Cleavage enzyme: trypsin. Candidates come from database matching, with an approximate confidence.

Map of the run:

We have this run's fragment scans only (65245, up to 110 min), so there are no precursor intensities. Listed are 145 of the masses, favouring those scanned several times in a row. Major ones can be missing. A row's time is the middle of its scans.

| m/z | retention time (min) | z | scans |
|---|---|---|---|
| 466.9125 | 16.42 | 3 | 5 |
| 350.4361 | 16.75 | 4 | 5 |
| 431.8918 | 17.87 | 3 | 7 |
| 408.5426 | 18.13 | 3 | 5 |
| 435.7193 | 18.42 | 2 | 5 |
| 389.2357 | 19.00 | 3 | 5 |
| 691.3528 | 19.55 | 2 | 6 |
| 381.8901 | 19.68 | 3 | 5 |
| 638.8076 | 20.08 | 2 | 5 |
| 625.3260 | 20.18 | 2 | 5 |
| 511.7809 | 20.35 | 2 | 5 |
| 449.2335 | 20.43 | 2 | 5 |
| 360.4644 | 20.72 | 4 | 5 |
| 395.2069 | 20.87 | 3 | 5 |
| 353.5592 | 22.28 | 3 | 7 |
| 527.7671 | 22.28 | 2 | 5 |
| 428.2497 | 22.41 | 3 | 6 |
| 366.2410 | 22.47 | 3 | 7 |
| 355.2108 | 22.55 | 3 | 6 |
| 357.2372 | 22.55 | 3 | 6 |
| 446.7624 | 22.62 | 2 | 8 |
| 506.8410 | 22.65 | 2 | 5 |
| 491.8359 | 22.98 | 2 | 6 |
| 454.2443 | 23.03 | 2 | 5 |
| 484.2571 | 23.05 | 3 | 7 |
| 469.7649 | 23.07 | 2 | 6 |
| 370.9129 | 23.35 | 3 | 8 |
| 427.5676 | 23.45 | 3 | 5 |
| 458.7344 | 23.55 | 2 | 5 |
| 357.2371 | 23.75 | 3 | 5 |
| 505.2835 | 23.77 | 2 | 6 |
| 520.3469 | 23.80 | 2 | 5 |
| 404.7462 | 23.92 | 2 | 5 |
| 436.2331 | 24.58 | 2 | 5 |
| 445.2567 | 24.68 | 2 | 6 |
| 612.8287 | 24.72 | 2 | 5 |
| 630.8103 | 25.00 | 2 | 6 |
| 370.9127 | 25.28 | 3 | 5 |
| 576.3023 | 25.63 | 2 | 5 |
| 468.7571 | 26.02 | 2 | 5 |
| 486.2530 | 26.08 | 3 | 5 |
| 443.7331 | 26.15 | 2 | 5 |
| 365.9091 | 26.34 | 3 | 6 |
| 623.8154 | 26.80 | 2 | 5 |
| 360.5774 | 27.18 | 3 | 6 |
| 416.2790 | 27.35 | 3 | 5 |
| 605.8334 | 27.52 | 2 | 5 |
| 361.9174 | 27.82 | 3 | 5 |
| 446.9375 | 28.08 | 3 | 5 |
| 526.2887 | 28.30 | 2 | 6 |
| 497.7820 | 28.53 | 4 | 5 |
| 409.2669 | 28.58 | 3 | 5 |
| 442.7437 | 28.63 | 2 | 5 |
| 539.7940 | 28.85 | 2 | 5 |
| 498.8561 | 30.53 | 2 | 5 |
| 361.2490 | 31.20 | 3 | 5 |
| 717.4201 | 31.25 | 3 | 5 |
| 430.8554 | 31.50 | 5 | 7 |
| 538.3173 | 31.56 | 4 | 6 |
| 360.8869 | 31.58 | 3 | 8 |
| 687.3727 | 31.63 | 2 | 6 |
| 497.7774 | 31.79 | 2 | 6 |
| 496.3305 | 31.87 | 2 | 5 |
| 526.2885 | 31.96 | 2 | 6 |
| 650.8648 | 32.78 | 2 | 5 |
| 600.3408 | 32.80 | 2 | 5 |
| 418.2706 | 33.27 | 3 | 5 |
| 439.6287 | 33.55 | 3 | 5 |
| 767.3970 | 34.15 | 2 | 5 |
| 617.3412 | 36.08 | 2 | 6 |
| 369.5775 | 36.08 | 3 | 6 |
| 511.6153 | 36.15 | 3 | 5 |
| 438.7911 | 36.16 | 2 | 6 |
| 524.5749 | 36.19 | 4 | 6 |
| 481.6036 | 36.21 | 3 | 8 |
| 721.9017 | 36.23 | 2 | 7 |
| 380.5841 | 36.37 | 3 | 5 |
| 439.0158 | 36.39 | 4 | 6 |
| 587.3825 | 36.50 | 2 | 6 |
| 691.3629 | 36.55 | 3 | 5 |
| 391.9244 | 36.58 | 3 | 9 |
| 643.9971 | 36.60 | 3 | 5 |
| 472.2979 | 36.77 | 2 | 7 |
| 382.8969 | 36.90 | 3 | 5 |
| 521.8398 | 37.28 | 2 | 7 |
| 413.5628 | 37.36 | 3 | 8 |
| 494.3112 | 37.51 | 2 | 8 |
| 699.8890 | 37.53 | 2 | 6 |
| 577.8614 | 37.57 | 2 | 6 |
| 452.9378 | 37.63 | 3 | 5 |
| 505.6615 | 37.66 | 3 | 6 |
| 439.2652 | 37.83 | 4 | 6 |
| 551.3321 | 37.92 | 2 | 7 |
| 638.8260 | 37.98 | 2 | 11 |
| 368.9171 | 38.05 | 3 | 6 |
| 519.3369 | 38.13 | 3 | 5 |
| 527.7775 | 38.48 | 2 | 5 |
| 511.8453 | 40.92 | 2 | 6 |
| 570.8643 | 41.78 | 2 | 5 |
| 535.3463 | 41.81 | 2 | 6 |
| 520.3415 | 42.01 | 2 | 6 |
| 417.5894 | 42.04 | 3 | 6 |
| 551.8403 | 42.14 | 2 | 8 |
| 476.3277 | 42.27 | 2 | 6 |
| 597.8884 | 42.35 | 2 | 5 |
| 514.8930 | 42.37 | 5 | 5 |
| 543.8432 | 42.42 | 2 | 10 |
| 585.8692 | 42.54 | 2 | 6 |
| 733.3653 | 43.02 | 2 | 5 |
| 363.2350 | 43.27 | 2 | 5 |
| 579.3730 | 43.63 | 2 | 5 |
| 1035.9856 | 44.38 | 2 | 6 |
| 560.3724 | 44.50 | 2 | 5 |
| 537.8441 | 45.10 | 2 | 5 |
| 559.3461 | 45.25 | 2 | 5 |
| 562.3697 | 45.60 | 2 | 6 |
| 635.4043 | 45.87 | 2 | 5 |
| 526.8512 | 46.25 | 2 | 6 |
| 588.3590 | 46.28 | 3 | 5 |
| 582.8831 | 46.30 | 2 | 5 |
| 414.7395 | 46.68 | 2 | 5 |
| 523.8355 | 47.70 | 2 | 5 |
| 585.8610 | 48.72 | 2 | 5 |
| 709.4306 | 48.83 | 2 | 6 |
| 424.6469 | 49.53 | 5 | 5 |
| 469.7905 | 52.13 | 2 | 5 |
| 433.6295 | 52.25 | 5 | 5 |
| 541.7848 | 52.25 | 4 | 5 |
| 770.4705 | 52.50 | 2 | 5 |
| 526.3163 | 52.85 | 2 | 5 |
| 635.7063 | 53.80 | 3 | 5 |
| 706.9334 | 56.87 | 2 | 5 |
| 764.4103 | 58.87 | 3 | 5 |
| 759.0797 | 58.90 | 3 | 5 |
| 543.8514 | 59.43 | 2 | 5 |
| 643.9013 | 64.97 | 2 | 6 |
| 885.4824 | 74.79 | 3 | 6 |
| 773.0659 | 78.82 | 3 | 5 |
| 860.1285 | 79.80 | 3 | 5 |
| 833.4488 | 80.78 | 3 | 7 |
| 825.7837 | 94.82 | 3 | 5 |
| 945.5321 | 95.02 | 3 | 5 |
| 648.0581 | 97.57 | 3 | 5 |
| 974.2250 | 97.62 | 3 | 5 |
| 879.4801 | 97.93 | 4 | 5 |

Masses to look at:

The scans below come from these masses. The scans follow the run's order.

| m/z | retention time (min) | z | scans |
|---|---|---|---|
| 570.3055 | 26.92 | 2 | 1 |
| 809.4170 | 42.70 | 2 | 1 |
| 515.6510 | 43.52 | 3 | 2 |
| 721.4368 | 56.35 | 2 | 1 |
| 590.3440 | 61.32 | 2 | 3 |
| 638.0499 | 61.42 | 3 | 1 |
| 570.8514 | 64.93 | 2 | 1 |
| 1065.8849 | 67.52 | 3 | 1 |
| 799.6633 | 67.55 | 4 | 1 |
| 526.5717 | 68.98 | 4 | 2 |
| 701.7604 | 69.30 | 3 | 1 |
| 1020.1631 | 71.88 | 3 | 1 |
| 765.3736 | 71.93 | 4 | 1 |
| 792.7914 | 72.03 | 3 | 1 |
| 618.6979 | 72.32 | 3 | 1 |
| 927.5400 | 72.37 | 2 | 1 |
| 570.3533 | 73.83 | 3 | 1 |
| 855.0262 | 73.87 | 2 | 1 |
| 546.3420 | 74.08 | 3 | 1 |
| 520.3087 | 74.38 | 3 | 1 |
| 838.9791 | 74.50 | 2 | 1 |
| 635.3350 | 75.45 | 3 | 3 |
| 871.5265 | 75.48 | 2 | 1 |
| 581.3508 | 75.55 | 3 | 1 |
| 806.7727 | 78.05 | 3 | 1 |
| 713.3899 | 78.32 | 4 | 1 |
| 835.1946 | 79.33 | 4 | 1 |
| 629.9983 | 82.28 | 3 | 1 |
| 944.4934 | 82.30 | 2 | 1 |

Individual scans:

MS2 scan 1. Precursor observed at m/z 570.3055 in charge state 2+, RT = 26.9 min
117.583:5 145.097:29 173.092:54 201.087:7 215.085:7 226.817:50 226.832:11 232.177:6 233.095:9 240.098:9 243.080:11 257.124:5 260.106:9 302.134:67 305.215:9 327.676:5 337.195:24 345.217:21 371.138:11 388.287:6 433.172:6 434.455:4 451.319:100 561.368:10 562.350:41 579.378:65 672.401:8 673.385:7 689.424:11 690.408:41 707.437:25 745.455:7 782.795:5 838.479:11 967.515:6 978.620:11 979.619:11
Likeliest peptide: TAEMQQK[+304.2071]
Chance of being right: 98%
Peak identities:
a2: 145.097
b2: 173.092
int AE: 201.087
int QQ: 257.124
int MQ: 260.106
b3: 302.134
whole tag: 305.215
b4: 433.172
y1: 451.319
y2-H2O: 561.368
y2-NH3: 562.350
y2: 579.378
y3-H2O: 689.424
y3-NH3: 690.408
y3: 707.437
y4: 838.479
y5: 967.515

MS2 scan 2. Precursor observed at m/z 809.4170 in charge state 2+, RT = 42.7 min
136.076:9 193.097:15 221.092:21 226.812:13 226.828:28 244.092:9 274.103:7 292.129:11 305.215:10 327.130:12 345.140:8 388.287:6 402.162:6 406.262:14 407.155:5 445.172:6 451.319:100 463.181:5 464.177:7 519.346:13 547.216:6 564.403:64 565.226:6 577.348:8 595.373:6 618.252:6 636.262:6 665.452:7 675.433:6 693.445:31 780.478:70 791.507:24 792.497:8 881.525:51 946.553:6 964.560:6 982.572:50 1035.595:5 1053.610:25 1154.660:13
Likeliest peptide: GYAGDTATTSEIK[+304.2071]
Chance of being right: 99%
Peak identities:
imm(Y): 136.076
a2: 193.097
b2: 221.092
int AGD: 244.092
int GDT: 274.103
b3: 292.129
whole tag: 305.215
int AGDT: 345.140
int YAGD: 407.155
y1: 451.319
b5: 464.177
b6-H2O: 547.216
y2: 564.403
b6: 565.226
b7-H2O: 618.252
b7: 636.262
y3-H2O: 675.433
y3: 693.445
y4: 780.478
y5: 881.525
y6-H2O: 964.560
y6: 982.572
y7-H2O: 1035.595
y7: 1053.610
y8: 1154.660

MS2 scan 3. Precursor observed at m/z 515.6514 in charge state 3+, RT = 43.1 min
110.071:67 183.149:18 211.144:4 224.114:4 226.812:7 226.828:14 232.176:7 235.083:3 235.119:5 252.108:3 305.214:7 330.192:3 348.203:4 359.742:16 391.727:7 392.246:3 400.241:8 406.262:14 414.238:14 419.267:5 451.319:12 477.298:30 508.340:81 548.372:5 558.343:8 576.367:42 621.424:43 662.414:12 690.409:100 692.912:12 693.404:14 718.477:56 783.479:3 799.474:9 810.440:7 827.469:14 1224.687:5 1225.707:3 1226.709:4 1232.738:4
Likeliest peptide: [+304.2071]-TAVNHPLGK[+304.2071]
Chance of being right: 99%
Peak identities:
imm(H): 110.071
int PL-CO: 183.149
int PL: 211.144
int NH-CO: 224.114
int HP: 235.119
int NH: 252.108
whole tag: 305.214
int HPL: 348.203
y4 2+: 359.742
b1: 406.262
b5 2+: 414.238
y1: 451.319
b2: 477.298
y2: 508.340
a3: 548.372
b3: 576.367
y3: 621.424
a4: 662.414
b4: 690.409
y4: 718.477
a5: 799.474
b5-NH3: 810.440
b5: 827.469

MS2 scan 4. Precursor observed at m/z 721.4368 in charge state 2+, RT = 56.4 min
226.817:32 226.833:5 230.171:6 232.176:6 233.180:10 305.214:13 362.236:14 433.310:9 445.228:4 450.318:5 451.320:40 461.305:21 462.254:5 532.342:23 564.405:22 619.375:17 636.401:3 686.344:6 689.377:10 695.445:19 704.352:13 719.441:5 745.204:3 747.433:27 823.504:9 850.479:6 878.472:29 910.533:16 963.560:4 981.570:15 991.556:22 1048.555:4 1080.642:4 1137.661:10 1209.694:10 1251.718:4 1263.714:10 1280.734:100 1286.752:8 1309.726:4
Likeliest peptide: [+304.2071]-GVASQMIK[+304.2071]
Chance of being right: 99%
Peak identities:
whole tag: 305.214
b1: 362.236
a2: 433.310
y1: 451.320
b2: 461.305
b3: 532.342
y2: 564.405
b4: 619.375
y3: 695.445
a5: 719.441
b5: 747.433
y4: 823.504
a6: 850.479
b6: 878.472
y5: 910.533
y6-H2O: 963.560
y6: 981.570
b7: 991.556
y7: 1080.642

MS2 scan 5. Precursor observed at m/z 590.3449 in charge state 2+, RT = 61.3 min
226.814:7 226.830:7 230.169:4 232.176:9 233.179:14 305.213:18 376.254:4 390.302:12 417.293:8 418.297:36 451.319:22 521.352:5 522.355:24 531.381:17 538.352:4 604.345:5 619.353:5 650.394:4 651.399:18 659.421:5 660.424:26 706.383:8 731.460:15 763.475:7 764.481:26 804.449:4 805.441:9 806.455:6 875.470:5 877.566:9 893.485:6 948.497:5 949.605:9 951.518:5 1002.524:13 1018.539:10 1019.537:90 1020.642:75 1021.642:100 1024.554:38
Likeliest peptide: [+304.2071]-AGWSVSIR
Chance of being right: 90%
Peak identities:
whole tag: 305.213
b1: 376.254
b3: 619.353
b4: 706.383
y7: 804.449
b5: 805.441

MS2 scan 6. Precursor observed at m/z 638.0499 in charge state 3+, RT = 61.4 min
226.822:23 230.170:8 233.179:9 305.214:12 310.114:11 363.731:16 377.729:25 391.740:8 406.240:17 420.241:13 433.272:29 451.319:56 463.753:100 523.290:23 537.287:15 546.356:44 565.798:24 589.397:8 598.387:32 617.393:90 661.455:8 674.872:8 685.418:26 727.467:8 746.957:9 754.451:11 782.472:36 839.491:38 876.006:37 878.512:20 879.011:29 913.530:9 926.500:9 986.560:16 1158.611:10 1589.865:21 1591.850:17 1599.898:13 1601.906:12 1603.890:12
Likeliest peptide: [+304.2071]-DFK[+304.2071]GEYLK[+304.2071]
Chance of being right: 99%
Peak identities:
whole tag: 305.214
b1: 420.241
y1: 451.319
b6 2+: 674.872
y3: 727.467
y7 2+: 746.957
y5: 913.530
Probably co-isolated: [+304.2071]-QLAHGDFGPSFK[+304.2071] (3+), giving b2 546.356, y2 598.387, b3 617.393, y3 685.418, b4 754.451, y4 782.472, y5 839.491, b6 926.500, y6 986.560, y8 1158.611

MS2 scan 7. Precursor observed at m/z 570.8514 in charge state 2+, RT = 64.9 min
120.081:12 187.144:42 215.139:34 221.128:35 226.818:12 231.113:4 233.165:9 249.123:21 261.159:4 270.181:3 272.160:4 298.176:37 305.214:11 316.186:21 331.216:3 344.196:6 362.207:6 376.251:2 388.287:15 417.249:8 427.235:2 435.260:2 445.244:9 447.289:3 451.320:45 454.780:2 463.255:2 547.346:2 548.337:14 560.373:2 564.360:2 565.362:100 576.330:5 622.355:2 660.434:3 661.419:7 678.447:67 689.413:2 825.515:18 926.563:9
Likeliest peptide: TLTFLNK[+304.2071]
Chance of being right: 99%
Peak identities:
imm(F): 120.081
a2: 187.144
b2: 215.139
int TF-CO: 221.128
int TF-H2O: 231.113
int FL-CO: 233.165
int TF: 249.123
int FL: 261.159
b3-H2O: 298.176
whole tag: 305.214
b3: 316.186
int LTF-H2O: 344.196
int LTF: 362.207
a4: 435.260
b4-H2O: 445.244
y1: 451.320
y5-H2O 2+: 454.780
b4: 463.255
y2-NH3: 548.337
y2: 565.362
y3-H2O: 660.434
y3-NH3: 661.419
y3: 678.447
y4: 825.515
y5: 926.563

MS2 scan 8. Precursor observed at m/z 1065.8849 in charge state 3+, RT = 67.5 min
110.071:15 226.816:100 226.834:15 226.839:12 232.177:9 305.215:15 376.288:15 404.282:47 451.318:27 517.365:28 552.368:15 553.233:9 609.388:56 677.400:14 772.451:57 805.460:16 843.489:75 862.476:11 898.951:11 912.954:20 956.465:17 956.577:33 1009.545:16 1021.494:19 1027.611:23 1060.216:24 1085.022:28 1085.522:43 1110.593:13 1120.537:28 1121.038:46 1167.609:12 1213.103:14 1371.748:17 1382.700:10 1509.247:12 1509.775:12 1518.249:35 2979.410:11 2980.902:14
Likeliest peptide: [+304.2071]-VIC[+57.0215]QGFTGSQGTFHSEQAIAYGTK[+304.2071]
Chance of being right: 99%
Peak identities:
imm(H): 110.071
whole tag: 305.215
a1: 376.288
b1: 404.282
y1: 451.318
b2: 517.365
y2: 552.368
y3: 609.388
b3: 677.400
y4: 772.451
b4: 805.460
y5: 843.489
b5: 862.476
y14-NH3 2+: 898.951
b14 2+: 912.954
b15 2+: 956.465
y6: 956.577
b6: 1009.545
y7: 1027.611
parent-NH3 3+: 1060.216
b17 2+: 1085.022
b17 2+ M+1: 1085.522
b7: 1110.593
b18 2+: 1120.537
b18 2+ M+1: 1121.038
b8: 1167.609
y10: 1371.748
b10: 1382.700

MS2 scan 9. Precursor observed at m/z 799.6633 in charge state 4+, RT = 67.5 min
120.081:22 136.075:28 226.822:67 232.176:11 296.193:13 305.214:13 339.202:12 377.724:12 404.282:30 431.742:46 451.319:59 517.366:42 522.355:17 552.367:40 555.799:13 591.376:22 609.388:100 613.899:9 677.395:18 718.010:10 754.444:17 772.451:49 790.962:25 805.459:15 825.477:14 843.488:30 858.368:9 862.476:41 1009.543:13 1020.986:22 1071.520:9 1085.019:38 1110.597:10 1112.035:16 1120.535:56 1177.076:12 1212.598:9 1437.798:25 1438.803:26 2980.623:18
Same neutral mass as scan 8, at another charge and at about the same time. The peaks in common include that scan's b7, b17 2+, b18 2+, y1, y2, y3, y4 and y5.
Likeliest peptide: [+304.2071]-VIC[+57.0215]QGFTGSQGTFHSEQAIAYGTK[+304.2071]
Chance of being right: 99%
Peak identities:
imm(F): 120.081
imm(Y): 136.075
y3-H2O 2+: 296.193
whole tag: 305.214
y4-H2O 2+: 377.724
b1: 404.282
y1: 451.319
b2: 517.366
y2: 552.367
y3-H2O: 591.376
y3: 609.388
b3: 677.395
y4-H2O: 754.444
y4: 772.451
b4: 805.459
y5-H2O: 825.477
y5: 843.488
b5: 862.476
b6: 1009.543
b16 2+: 1020.986
b17 2+: 1085.019
b7: 1110.597
b18-NH3 2+: 1112.035
b18 2+: 1120.535
b19 2+: 1177.076
b20 2+: 1212.598

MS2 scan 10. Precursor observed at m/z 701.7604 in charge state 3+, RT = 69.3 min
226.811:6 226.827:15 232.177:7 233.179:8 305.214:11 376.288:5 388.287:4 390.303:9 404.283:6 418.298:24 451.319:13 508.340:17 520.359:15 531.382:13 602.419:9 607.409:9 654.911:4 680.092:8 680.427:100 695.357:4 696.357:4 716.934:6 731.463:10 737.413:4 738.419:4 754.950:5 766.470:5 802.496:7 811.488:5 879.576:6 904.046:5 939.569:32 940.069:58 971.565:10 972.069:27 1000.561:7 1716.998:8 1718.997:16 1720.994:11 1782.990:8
Likeliest peptide: [+304.2071]-LIAEAM[+15.9949]DK[+304.2071]VGK[+304.2071]
Chance of being right: 99%
Peak identities:
whole tag: 305.214
a1: 390.303
b1: 418.298
y1: 451.319
y2: 508.340
y4 2+: 520.359
b2: 531.382
b3: 602.419
y3: 607.409
parent-CH4SO 3+: 680.427
b4: 731.463
b5: 802.496
b7-CH4SO: 1000.561

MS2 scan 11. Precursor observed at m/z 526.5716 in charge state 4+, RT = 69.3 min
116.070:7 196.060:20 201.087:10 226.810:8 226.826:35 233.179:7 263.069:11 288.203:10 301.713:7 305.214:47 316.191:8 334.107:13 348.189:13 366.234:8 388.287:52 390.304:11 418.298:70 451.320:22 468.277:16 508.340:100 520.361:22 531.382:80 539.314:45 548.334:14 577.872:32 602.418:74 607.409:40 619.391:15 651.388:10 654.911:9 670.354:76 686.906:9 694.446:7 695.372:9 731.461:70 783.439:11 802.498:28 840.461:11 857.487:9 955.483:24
Same neutral mass as scan 10, in a different charge state and at about the same time. The peaks in common include that scan's b2, b3, b4, b5, y1, y2, y3 and y4 2+.
Likeliest peptide: [+304.2071]-LIAEAM[+15.9949]DK[+304.2071]VGK[+304.2071]
Chance of being right: 99%
Peak identities:
int AE: 201.087
int M[+15.9949]D: 263.069
whole tag: 305.214
int AM[+15.9949]D: 334.107
a1: 390.304
b1: 418.298
y1: 451.320
y2: 508.340
y4 2+: 520.361
b2: 531.382
int DK[+304.2071]: 548.334
y5 2+: 577.872
b3: 602.418
y3: 607.409
y6-CH4SO 2+: 619.391
y6 2+: 651.388
y7-CH4SO 2+: 654.911
y7 2+: 686.906
int M[+15.9949]DK[+304.2071]: 695.372
b4: 731.461
b5: 802.498

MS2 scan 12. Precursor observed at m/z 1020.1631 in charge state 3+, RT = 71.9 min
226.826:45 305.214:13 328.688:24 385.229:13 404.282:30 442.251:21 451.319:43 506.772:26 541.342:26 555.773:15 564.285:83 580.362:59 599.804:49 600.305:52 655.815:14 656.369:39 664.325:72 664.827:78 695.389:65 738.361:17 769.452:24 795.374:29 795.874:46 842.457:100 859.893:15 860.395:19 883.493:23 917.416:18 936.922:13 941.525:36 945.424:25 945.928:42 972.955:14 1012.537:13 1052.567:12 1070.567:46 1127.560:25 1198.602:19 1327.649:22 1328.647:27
Likeliest peptide: [+304.2071]-VHDLNEDAEFDENGVEVFDEK[+304.2071]
Chance of being right: 99%
Peak identities:
whole tag: 305.214
b3 2+: 328.688
b4 2+: 385.229
b1: 404.282
b5 2+: 442.251
y1: 451.319
b6 2+: 506.772
b2: 541.342
b7-NH3 2+: 555.773
b7 2+: 564.285
y2: 580.362
b8 2+: 599.804
b8 2+ M+1: 600.305
b9-NH3 2+: 655.815
b3: 656.369
b9 2+: 664.325
b9 2+ M+1: 664.827
y3: 695.389
b4: 769.452
b11 2+: 795.374
b11 2+ M+1: 795.874
y4: 842.457
b12 2+: 859.893
b12 2+ M+1: 860.395
b5: 883.493
y5: 941.525
b14 2+: 945.424
b14 2+ M+1: 945.928
b6: 1012.537
y6: 1070.567
b7: 1127.560
b8: 1198.602
b9: 1327.649
b9 M+1: 1328.647

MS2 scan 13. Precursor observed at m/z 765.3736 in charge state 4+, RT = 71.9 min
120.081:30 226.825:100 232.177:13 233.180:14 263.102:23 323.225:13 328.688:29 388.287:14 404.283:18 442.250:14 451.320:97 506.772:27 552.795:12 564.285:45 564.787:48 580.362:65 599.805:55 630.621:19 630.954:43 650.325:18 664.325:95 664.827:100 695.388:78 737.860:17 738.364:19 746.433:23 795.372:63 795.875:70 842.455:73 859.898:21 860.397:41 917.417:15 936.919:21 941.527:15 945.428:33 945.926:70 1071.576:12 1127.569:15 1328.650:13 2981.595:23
The same neutral mass as scan 12, in a different charge state and at about the same time. Recurring here: that scan's b11 2+, b12 2+, b14 2+, y1, y2, y3, y4 and y5.
Likeliest peptide: [+304.2071]-VHDLNEDAEFDENGVEVFDEK[+304.2071]
Chance of being right: 99%
Peak identities:
imm(F): 120.081
int FD: 263.102
b3 2+: 328.688
b1: 404.283
b5 2+: 442.250
y1: 451.320
b6 2+: 506.772
b7 2+: 564.285
b7 2+ M+1: 564.787
y2: 580.362
b8 2+: 599.805
b9 2+: 664.325
b9 2+ M+1: 664.827
y3: 695.388
b10 2+: 737.860
b10 2+ M+1: 738.364
b11 2+: 795.372
b11 2+ M+1: 795.875
y4: 842.455
b12 2+: 859.898
b12 2+ M+1: 860.397
b14-NH3 2+: 936.919
y5: 941.527
b14 2+: 945.428
b14 2+ M+1: 945.926
b7: 1127.569

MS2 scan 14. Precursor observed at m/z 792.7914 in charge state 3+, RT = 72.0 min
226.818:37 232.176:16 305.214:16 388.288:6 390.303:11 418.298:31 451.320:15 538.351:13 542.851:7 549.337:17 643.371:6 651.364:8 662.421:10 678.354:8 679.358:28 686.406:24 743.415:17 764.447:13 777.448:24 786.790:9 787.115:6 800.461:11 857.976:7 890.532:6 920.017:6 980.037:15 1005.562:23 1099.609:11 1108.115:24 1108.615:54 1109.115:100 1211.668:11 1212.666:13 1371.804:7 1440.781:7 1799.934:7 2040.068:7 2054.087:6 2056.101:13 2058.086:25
Likeliest peptide: [+304.2071]-IMIDLDGTENK[+304.2071]SK[+304.2071]
Chance of being right: 99%
Peak identities:
whole tag: 305.214
a1: 390.303
b1: 418.298
y1: 451.320
y2: 538.351
y4 2+: 542.851
b2: 549.337
b3: 662.421
y7 2+: 686.406
b4: 777.448
parent-H2O 3+: 786.790
parent-NH3 3+: 787.115
y9 2+: 800.461
y10 2+: 857.976
b5: 890.532
b11 2+: 920.017
y12 2+: 980.037
b6: 1005.562
y7: 1371.804

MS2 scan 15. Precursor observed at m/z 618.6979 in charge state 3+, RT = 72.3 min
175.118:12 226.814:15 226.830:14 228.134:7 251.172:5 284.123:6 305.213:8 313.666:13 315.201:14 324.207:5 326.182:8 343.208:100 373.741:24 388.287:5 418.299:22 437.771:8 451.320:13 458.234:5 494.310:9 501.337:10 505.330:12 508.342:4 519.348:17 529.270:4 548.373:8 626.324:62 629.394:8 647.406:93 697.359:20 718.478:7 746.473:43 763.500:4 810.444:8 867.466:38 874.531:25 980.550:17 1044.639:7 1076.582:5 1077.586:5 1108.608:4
Likeliest peptide: [+304.2071]-LTQVQLGLAPADPAR
Chance of being right: 99%
Peak identities:
y1: 175.118
int QV: 228.134
int PAD: 284.123
whole tag: 305.213
y6 2+: 313.666
y3-NH3: 326.182
y3: 343.208
b1: 418.299
y4: 458.234
b2-H2O: 501.337
b2: 519.348
y5: 529.270
y6: 626.324
b3-H2O: 629.394
b3: 647.406
y7: 697.359
a4: 718.478
b4: 746.473
y8: 810.444
y9: 867.466
b5: 874.531
y10: 980.550
b7: 1044.639
y11: 1108.608

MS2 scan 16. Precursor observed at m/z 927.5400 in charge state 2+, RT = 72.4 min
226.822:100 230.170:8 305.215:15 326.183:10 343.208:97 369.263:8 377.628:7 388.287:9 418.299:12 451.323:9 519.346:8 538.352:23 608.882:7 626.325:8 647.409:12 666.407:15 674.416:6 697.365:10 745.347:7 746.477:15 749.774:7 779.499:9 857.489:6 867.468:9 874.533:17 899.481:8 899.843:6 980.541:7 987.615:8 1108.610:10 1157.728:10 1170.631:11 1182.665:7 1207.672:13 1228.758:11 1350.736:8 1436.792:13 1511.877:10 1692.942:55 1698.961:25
Same neutral mass as scan 15, in a different charge state and at about the same time. Shared peaks include that scan's b3, b4, b5, y3, y6, y7, y9 and y11.
Likeliest peptide: [+304.2071]-LTQVQLGLAPADPAR
Chance of being right: 99%
Peak identities:
whole tag: 305.215
y3-NH3: 326.183
y3: 343.208
b1: 418.299
b2: 519.346
y6: 626.325
b3: 647.409
y7: 697.365
b4: 746.477
y9: 867.468
b5: 874.533
b6: 987.615
y11: 1108.610
b8: 1157.728
y12: 1207.672
b9: 1228.758
y14: 1436.792
b12: 1511.877

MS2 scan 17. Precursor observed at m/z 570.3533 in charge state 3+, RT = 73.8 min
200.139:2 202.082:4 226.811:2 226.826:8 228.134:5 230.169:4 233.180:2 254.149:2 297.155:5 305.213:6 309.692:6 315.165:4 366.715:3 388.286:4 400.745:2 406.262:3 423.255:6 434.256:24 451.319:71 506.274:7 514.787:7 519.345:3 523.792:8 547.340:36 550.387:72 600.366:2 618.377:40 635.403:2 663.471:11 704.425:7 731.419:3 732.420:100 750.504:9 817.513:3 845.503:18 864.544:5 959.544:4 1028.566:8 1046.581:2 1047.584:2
Likeliest peptide: [+304.2071]-EIANINSLVK[+304.2071]
Chance of being right: 99%
Peak identities:
int NI-CO: 200.139
int NS: 202.082
int NI: 228.134
int INS-H2O: 297.155
whole tag: 305.213
int INS: 315.165
a1: 406.262
b1: 434.256
y1: 451.319
a2: 519.345
b2: 547.340
y2: 550.387
b3-H2O: 600.366
b3: 618.377
y3: 663.471
a4: 704.425
b4: 732.420
y4: 750.504
a5: 817.513
b5: 845.503
y5: 864.544
b6: 959.544
b7-H2O: 1028.566
b7: 1046.581
b7 M+1: 1047.584

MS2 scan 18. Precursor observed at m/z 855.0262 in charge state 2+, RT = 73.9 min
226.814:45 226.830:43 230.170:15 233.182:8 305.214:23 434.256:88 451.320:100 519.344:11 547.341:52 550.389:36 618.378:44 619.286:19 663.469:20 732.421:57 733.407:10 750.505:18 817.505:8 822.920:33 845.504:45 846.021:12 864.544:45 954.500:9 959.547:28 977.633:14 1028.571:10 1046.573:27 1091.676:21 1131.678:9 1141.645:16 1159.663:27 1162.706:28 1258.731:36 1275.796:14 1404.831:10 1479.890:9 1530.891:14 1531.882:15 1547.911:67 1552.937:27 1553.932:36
Same neutral mass as scan 17, at another charge and at about the same time. Shared peaks include that scan's b5, b6, b7, y1, y2, y3, y4 and y5.
Likeliest peptide: [+304.2071]-EIANINSLVK[+304.2071]
Chance of being right: 99%
Peak identities:
whole tag: 305.214
b1: 434.256
y1: 451.320
a2: 519.344
b2: 547.341
y2: 550.389
b3: 618.378
y3: 663.469
b4: 732.421
y4: 750.505
a5: 817.505
b5: 845.504
parent-H2O 2+: 846.021
y5: 864.544
b6: 959.547
y6: 977.633
b7-H2O: 1028.571
b7: 1046.573
y7: 1091.676
b8-H2O: 1141.645
b8: 1159.663
y8: 1162.706
b9: 1258.731
y9: 1275.796

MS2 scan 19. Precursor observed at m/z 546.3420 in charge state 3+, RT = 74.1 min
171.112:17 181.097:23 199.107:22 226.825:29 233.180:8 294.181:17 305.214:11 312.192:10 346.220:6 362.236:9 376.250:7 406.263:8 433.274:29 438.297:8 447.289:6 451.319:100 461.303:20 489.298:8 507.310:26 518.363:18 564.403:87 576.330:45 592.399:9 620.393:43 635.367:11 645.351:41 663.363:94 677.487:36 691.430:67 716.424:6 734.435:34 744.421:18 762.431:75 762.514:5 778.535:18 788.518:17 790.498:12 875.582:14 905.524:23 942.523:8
Likeliest peptide: [+304.2071]-GVDSVPTLLK[+304.2071]
Chance of being right: 99%
Peak identities:
int PT-CO: 171.112
int PT-H2O: 181.097
int PT: 199.107
int PTL-H2O: 294.181
whole tag: 305.214
int PTL: 312.192
b1: 362.236
y5 2+: 438.297
y1: 451.319
b2: 461.303
y2: 564.403
b3: 576.330
a4: 635.367
b4-H2O: 645.351
b4: 663.363
y3: 677.487
a5: 734.435
b5-H2O: 744.421
b5: 762.431
y4: 778.535
y5: 875.582
b7-H2O: 942.523

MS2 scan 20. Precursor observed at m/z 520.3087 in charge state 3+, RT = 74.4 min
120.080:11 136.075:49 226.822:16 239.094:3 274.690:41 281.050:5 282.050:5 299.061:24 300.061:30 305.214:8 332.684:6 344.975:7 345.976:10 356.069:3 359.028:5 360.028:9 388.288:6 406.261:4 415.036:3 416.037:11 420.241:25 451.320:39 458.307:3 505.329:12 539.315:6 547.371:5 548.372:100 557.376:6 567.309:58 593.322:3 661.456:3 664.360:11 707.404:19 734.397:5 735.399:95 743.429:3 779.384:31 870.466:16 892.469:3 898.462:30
Likeliest peptide: [+304.2071]-DFPAYLPK[+304.2071]
Chance of being right: 99%
Peak identities:
imm(F): 120.080
imm(Y): 136.075
y2 2+: 274.690
whole tag: 305.214
b1: 420.241
y1: 451.320
a2: 539.315
y2: 548.372
b2: 567.309
y3: 661.456
b3: 664.360
a4: 707.404
b4: 735.399
a5: 870.466
b5: 898.462

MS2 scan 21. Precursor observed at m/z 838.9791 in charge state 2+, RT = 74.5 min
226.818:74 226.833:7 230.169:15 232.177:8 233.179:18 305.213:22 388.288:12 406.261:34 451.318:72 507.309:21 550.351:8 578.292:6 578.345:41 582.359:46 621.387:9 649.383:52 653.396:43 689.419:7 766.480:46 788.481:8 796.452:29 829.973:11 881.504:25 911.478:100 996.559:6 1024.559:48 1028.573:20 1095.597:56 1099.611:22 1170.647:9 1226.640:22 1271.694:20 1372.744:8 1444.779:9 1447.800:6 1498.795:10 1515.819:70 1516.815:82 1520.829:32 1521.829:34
Likeliest peptide: [+304.2071]-TTAAFDLAMK[+304.2071]
Chance of being right: 99%
Peak identities:
whole tag: 305.213
b1: 406.261
y1: 451.318
b2: 507.309
a3: 550.351
b3: 578.345
y2: 582.359
a4: 621.387
b4: 649.383
y3: 653.396
y4: 766.480
b5: 796.452
parent-H2O 2+: 829.973
y5: 881.504
b6: 911.478
a7: 996.559
b7: 1024.559
y6: 1028.573
b8: 1095.597
y7: 1099.611
y8: 1170.647
b9: 1226.640
y9: 1271.694

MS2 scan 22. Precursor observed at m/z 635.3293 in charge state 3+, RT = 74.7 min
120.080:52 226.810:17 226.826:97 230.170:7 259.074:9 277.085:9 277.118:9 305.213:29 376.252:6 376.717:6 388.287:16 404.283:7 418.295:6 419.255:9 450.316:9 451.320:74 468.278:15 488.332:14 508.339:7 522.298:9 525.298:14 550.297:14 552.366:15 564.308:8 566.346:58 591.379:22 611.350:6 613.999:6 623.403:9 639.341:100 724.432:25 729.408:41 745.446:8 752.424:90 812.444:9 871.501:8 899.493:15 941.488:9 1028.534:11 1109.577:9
Likeliest peptide: [+304.2071]-YGNLFEM[+15.9949]YDK[+304.2071]
Chance of being right: 99%
Peak identities:
imm(F): 120.080
int EM[+15.9949]-H2O: 259.074
int EM[+15.9949]: 277.085
int FE: 277.118
whole tag: 305.213
y1: 451.320
b1: 468.278
b2: 525.298
y2: 566.346
a3: 611.350
parent-CH4SO 3+: 613.999
b3: 639.341
a4: 724.432
y3: 729.408
b4: 752.424
y4-CH4SO: 812.444
a5: 871.501
b5: 899.493
y5-CH4SO: 941.488
b6: 1028.534

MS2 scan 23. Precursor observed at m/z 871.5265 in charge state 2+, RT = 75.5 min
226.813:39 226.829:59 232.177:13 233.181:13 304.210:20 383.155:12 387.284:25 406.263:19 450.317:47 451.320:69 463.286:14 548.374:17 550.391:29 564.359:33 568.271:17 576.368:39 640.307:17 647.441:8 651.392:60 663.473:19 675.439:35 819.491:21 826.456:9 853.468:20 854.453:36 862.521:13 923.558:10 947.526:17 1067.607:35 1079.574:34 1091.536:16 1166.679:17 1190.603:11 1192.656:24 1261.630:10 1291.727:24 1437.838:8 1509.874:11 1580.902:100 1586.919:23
Likeliest peptide: [+304.2071]-TGLVGSMEIVK[+304.2071]
Chance of being right: 90%
Peak identities:
b1: 406.263
y1: 451.320
b2: 463.286
a3: 548.374
y2: 550.391
b3: 576.368
a4: 647.441
y3: 663.473
b4: 675.439
b6: 819.491
parent-H2O 2+: 862.521
y5: 923.558
y7: 1067.607
b8: 1079.574
y8: 1166.679
b9: 1192.656
b10: 1291.727

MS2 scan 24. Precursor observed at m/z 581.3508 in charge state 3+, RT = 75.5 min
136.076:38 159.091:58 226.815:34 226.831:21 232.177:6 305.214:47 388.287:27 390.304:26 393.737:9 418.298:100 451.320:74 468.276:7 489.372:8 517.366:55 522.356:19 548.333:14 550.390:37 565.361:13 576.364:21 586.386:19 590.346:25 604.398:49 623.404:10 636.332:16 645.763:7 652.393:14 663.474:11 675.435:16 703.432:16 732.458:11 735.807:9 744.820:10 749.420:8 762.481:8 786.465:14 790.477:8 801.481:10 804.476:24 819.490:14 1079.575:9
The same neutral mass as scan 23, in a different charge state and at about the same time. Shared peaks include that scan's b3, b4, b6, b8, y1, y2 and y3.
Likeliest peptide: [+304.2071]-TGLVGSMEIVK[+304.2071]
Chance of being right: 99%
Peak identities:
whole tag: 305.214
y1: 451.320
y2: 550.390
b3: 576.364
y3: 663.474
b4: 675.435
b5: 732.458
b6-H2O: 801.481
b6: 819.490
b8: 1079.575

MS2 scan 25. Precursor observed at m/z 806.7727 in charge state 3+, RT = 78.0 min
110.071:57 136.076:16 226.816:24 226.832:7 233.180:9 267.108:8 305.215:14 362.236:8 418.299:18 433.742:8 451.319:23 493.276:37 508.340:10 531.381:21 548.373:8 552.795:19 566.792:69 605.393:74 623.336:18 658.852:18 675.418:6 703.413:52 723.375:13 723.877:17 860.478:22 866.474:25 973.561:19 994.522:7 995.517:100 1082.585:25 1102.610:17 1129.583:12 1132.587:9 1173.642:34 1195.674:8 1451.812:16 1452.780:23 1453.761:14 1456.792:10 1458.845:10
Likeliest peptide: unknown

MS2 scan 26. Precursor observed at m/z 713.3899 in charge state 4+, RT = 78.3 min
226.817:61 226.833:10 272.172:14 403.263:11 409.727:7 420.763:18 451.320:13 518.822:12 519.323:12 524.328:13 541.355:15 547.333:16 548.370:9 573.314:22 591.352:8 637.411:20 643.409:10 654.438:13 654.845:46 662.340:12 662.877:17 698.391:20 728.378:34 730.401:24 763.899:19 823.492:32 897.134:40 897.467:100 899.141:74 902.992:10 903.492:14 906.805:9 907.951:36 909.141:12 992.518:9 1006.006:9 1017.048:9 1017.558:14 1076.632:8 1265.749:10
Likeliest peptide: [+304.2071]-QNDREVVYFAGSSGPVWILRPR
Chance of being right: 99%
Peak identities:
y2: 272.172
b4 2+: 409.727
y6 2+: 420.763
y8 2+: 518.822
a2: 519.323
y4-NH3: 524.328
y4: 541.355
y9 2+: 547.333
b7 2+: 573.314
y5-NH3: 637.411
y5: 654.438
b8 2+: 654.845
b3: 662.340
y12 2+: 662.877
y13 2+: 698.391
b9 2+: 728.378
y19 3+: 730.401
b10 2+: 763.899
y6-NH3: 823.492
y16 2+: 902.992
y16 2+ M+1: 903.492
b14 2+: 907.951
b16 2+: 1006.006
y18 2+: 1017.048
y18 2+ M+1: 1017.558
y9-NH3: 1076.632

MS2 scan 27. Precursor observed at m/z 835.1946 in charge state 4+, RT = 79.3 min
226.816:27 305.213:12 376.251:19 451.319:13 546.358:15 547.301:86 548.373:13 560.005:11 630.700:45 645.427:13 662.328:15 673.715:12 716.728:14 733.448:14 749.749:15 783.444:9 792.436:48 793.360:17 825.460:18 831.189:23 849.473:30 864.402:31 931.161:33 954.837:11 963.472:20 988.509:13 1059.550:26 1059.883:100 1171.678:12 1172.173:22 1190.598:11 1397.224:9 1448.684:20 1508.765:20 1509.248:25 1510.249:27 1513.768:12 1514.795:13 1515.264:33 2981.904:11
Likeliest peptide: [+304.2071]-AGLVQAMNK[+304.2071]RPDEEVQVAMDAAVMR
Chance of being right: 99%
Peak identities:
whole tag: 305.213
b1: 376.251
b3: 546.358
y5: 547.301
b10 3+: 560.005
b12 3+: 630.700
b4: 645.427
y6: 662.328
b13 3+: 673.715
b14 3+: 716.728
b15 3+: 749.749
b16 3+: 792.436
y7: 793.360
b17 3+: 825.460
y8: 864.402
b20 3+: 931.161
b21 3+: 954.837
y9: 963.472
y11: 1190.598
y13: 1448.684

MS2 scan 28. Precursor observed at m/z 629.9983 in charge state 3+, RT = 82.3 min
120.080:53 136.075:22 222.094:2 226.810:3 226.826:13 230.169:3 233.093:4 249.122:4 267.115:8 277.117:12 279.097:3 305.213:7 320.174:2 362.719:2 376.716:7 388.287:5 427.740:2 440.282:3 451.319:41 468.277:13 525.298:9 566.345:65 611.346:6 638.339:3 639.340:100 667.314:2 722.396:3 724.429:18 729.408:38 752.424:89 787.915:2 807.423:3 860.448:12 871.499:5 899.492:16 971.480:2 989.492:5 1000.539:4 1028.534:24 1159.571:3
Compared with scan 22, the neutral mass is about 15.99 Da lighter. Recurring here: that scan's b2, b3, b4, b5, b6, y1, y2 and y3.
Likeliest peptide: [+304.2071]-YGNLFEMYDK[+304.2071]
Chance of being right: 99%
Peak identities:
imm(F): 120.080
imm(Y): 136.075
int FE-CO: 249.122
int FE: 277.117
int YD: 279.097
whole tag: 305.213
a1: 440.282
y1: 451.319
b1: 468.277
b2: 525.298
y2: 566.345
a3: 611.346
b3: 639.340
a4: 724.429
y3: 729.408
b4: 752.424
y4: 860.448
a5: 871.499
b5: 899.492
y5-H2O: 971.480
y5: 989.492
a6: 1000.539
b6: 1028.534
b7: 1159.571

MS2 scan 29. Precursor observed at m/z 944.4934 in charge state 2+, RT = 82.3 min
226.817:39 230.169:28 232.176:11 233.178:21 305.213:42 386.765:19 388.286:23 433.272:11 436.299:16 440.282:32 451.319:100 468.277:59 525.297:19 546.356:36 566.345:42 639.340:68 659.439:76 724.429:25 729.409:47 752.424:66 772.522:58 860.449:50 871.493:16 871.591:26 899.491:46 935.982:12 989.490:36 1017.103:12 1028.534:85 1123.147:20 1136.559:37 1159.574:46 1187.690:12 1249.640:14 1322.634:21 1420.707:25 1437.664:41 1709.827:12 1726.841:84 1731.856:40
Same neutral mass as scan 28, in a different charge state and at about the same time. Recurring here: that scan's b5, b6, b7, y1, y2, y3, y4 and y5.
Likeliest peptide: [+304.2071]-YGNLFEMYDK[+304.2071]
Chance of being right: 99%
Peak identities:
whole tag: 305.213
a1: 440.282
y1: 451.319
b1: 468.277
b2: 525.297
y2: 566.345
b3: 639.340
a4: 724.429
y3: 729.409
b4: 752.424
y4: 860.449
a5: 871.493
b5: 899.491
parent-NH3 2+: 935.982
y5: 989.490
b6: 1028.534
y6: 1136.559
b7: 1159.574
y7: 1249.640
b8: 1322.634
y9: 1420.707
b9: 1437.664

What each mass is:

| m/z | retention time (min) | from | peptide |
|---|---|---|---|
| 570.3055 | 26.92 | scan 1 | TAEMQQK[+304.2071] |
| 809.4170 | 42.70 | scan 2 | GYAGDTATTSEIK[+304.2071] |
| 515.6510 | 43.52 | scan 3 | [+304.2071]-TAVNHPLGK[+304.2071] |
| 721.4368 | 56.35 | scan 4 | [+304.2071]-GVASQMIK[+304.2071] |
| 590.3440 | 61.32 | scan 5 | [+304.2071]-AGWSVSIR |
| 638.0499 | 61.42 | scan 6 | [+304.2071]-DFK[+304.2071]GEYLK[+304.2071] |
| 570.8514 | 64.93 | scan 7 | TLTFLNK[+304.2071] |
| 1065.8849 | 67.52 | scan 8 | [+304.2071]-VIC[+57.0215]QGFTGSQGTFHSEQAIAYGTK[+304.2071] |
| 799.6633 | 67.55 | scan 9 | [+304.2071]-VIC[+57.0215]QGFTGSQGTFHSEQAIAYGTK[+304.2071] |
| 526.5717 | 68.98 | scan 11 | [+304.2071]-LIAEAM[+15.9949]DK[+304.2071]VGK[+304.2071] |
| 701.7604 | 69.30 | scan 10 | [+304.2071]-LIAEAM[+15.9949]DK[+304.2071]VGK[+304.2071] |
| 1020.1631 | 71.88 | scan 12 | [+304.2071]-VHDLNEDAEFDENGVEVFDEK[+304.2071] |
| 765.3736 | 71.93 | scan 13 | [+304.2071]-VHDLNEDAEFDENGVEVFDEK[+304.2071] |
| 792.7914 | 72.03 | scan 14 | [+304.2071]-IMIDLDGTENK[+304.2071]SK[+304.2071] |
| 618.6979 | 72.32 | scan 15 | [+304.2071]-LTQVQLGLAPADPAR |
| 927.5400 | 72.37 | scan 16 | [+304.2071]-LTQVQLGLAPADPAR |
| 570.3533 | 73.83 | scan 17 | [+304.2071]-EIANINSLVK[+304.2071] |
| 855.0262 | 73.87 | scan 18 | [+304.2071]-EIANINSLVK[+304.2071] |
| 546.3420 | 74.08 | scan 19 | [+304.2071]-GVDSVPTLLK[+304.2071] |
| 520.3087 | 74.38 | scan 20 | [+304.2071]-DFPAYLPK[+304.2071] |
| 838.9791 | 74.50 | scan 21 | [+304.2071]-TTAAFDLAMK[+304.2071] |
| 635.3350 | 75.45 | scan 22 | [+304.2071]-YGNLFEM[+15.9949]YDK[+304.2071] |
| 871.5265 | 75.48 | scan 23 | [+304.2071]-TGLVGSMEIVK[+304.2071] |
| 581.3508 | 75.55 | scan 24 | [+304.2071]-TGLVGSMEIVK[+304.2071] |
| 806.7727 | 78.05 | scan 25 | not assigned |
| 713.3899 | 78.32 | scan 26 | [+304.2071]-QNDREVVYFAGSSGPVWILRPR |
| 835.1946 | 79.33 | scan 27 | [+304.2071]-AGLVQAMNK[+304.2071]RPDEEVQVAMDAAVMR |
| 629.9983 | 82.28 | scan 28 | [+304.2071]-YGNLFEMYDK[+304.2071] |
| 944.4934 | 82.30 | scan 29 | [+304.2071]-YGNLFEMYDK[+304.2071] |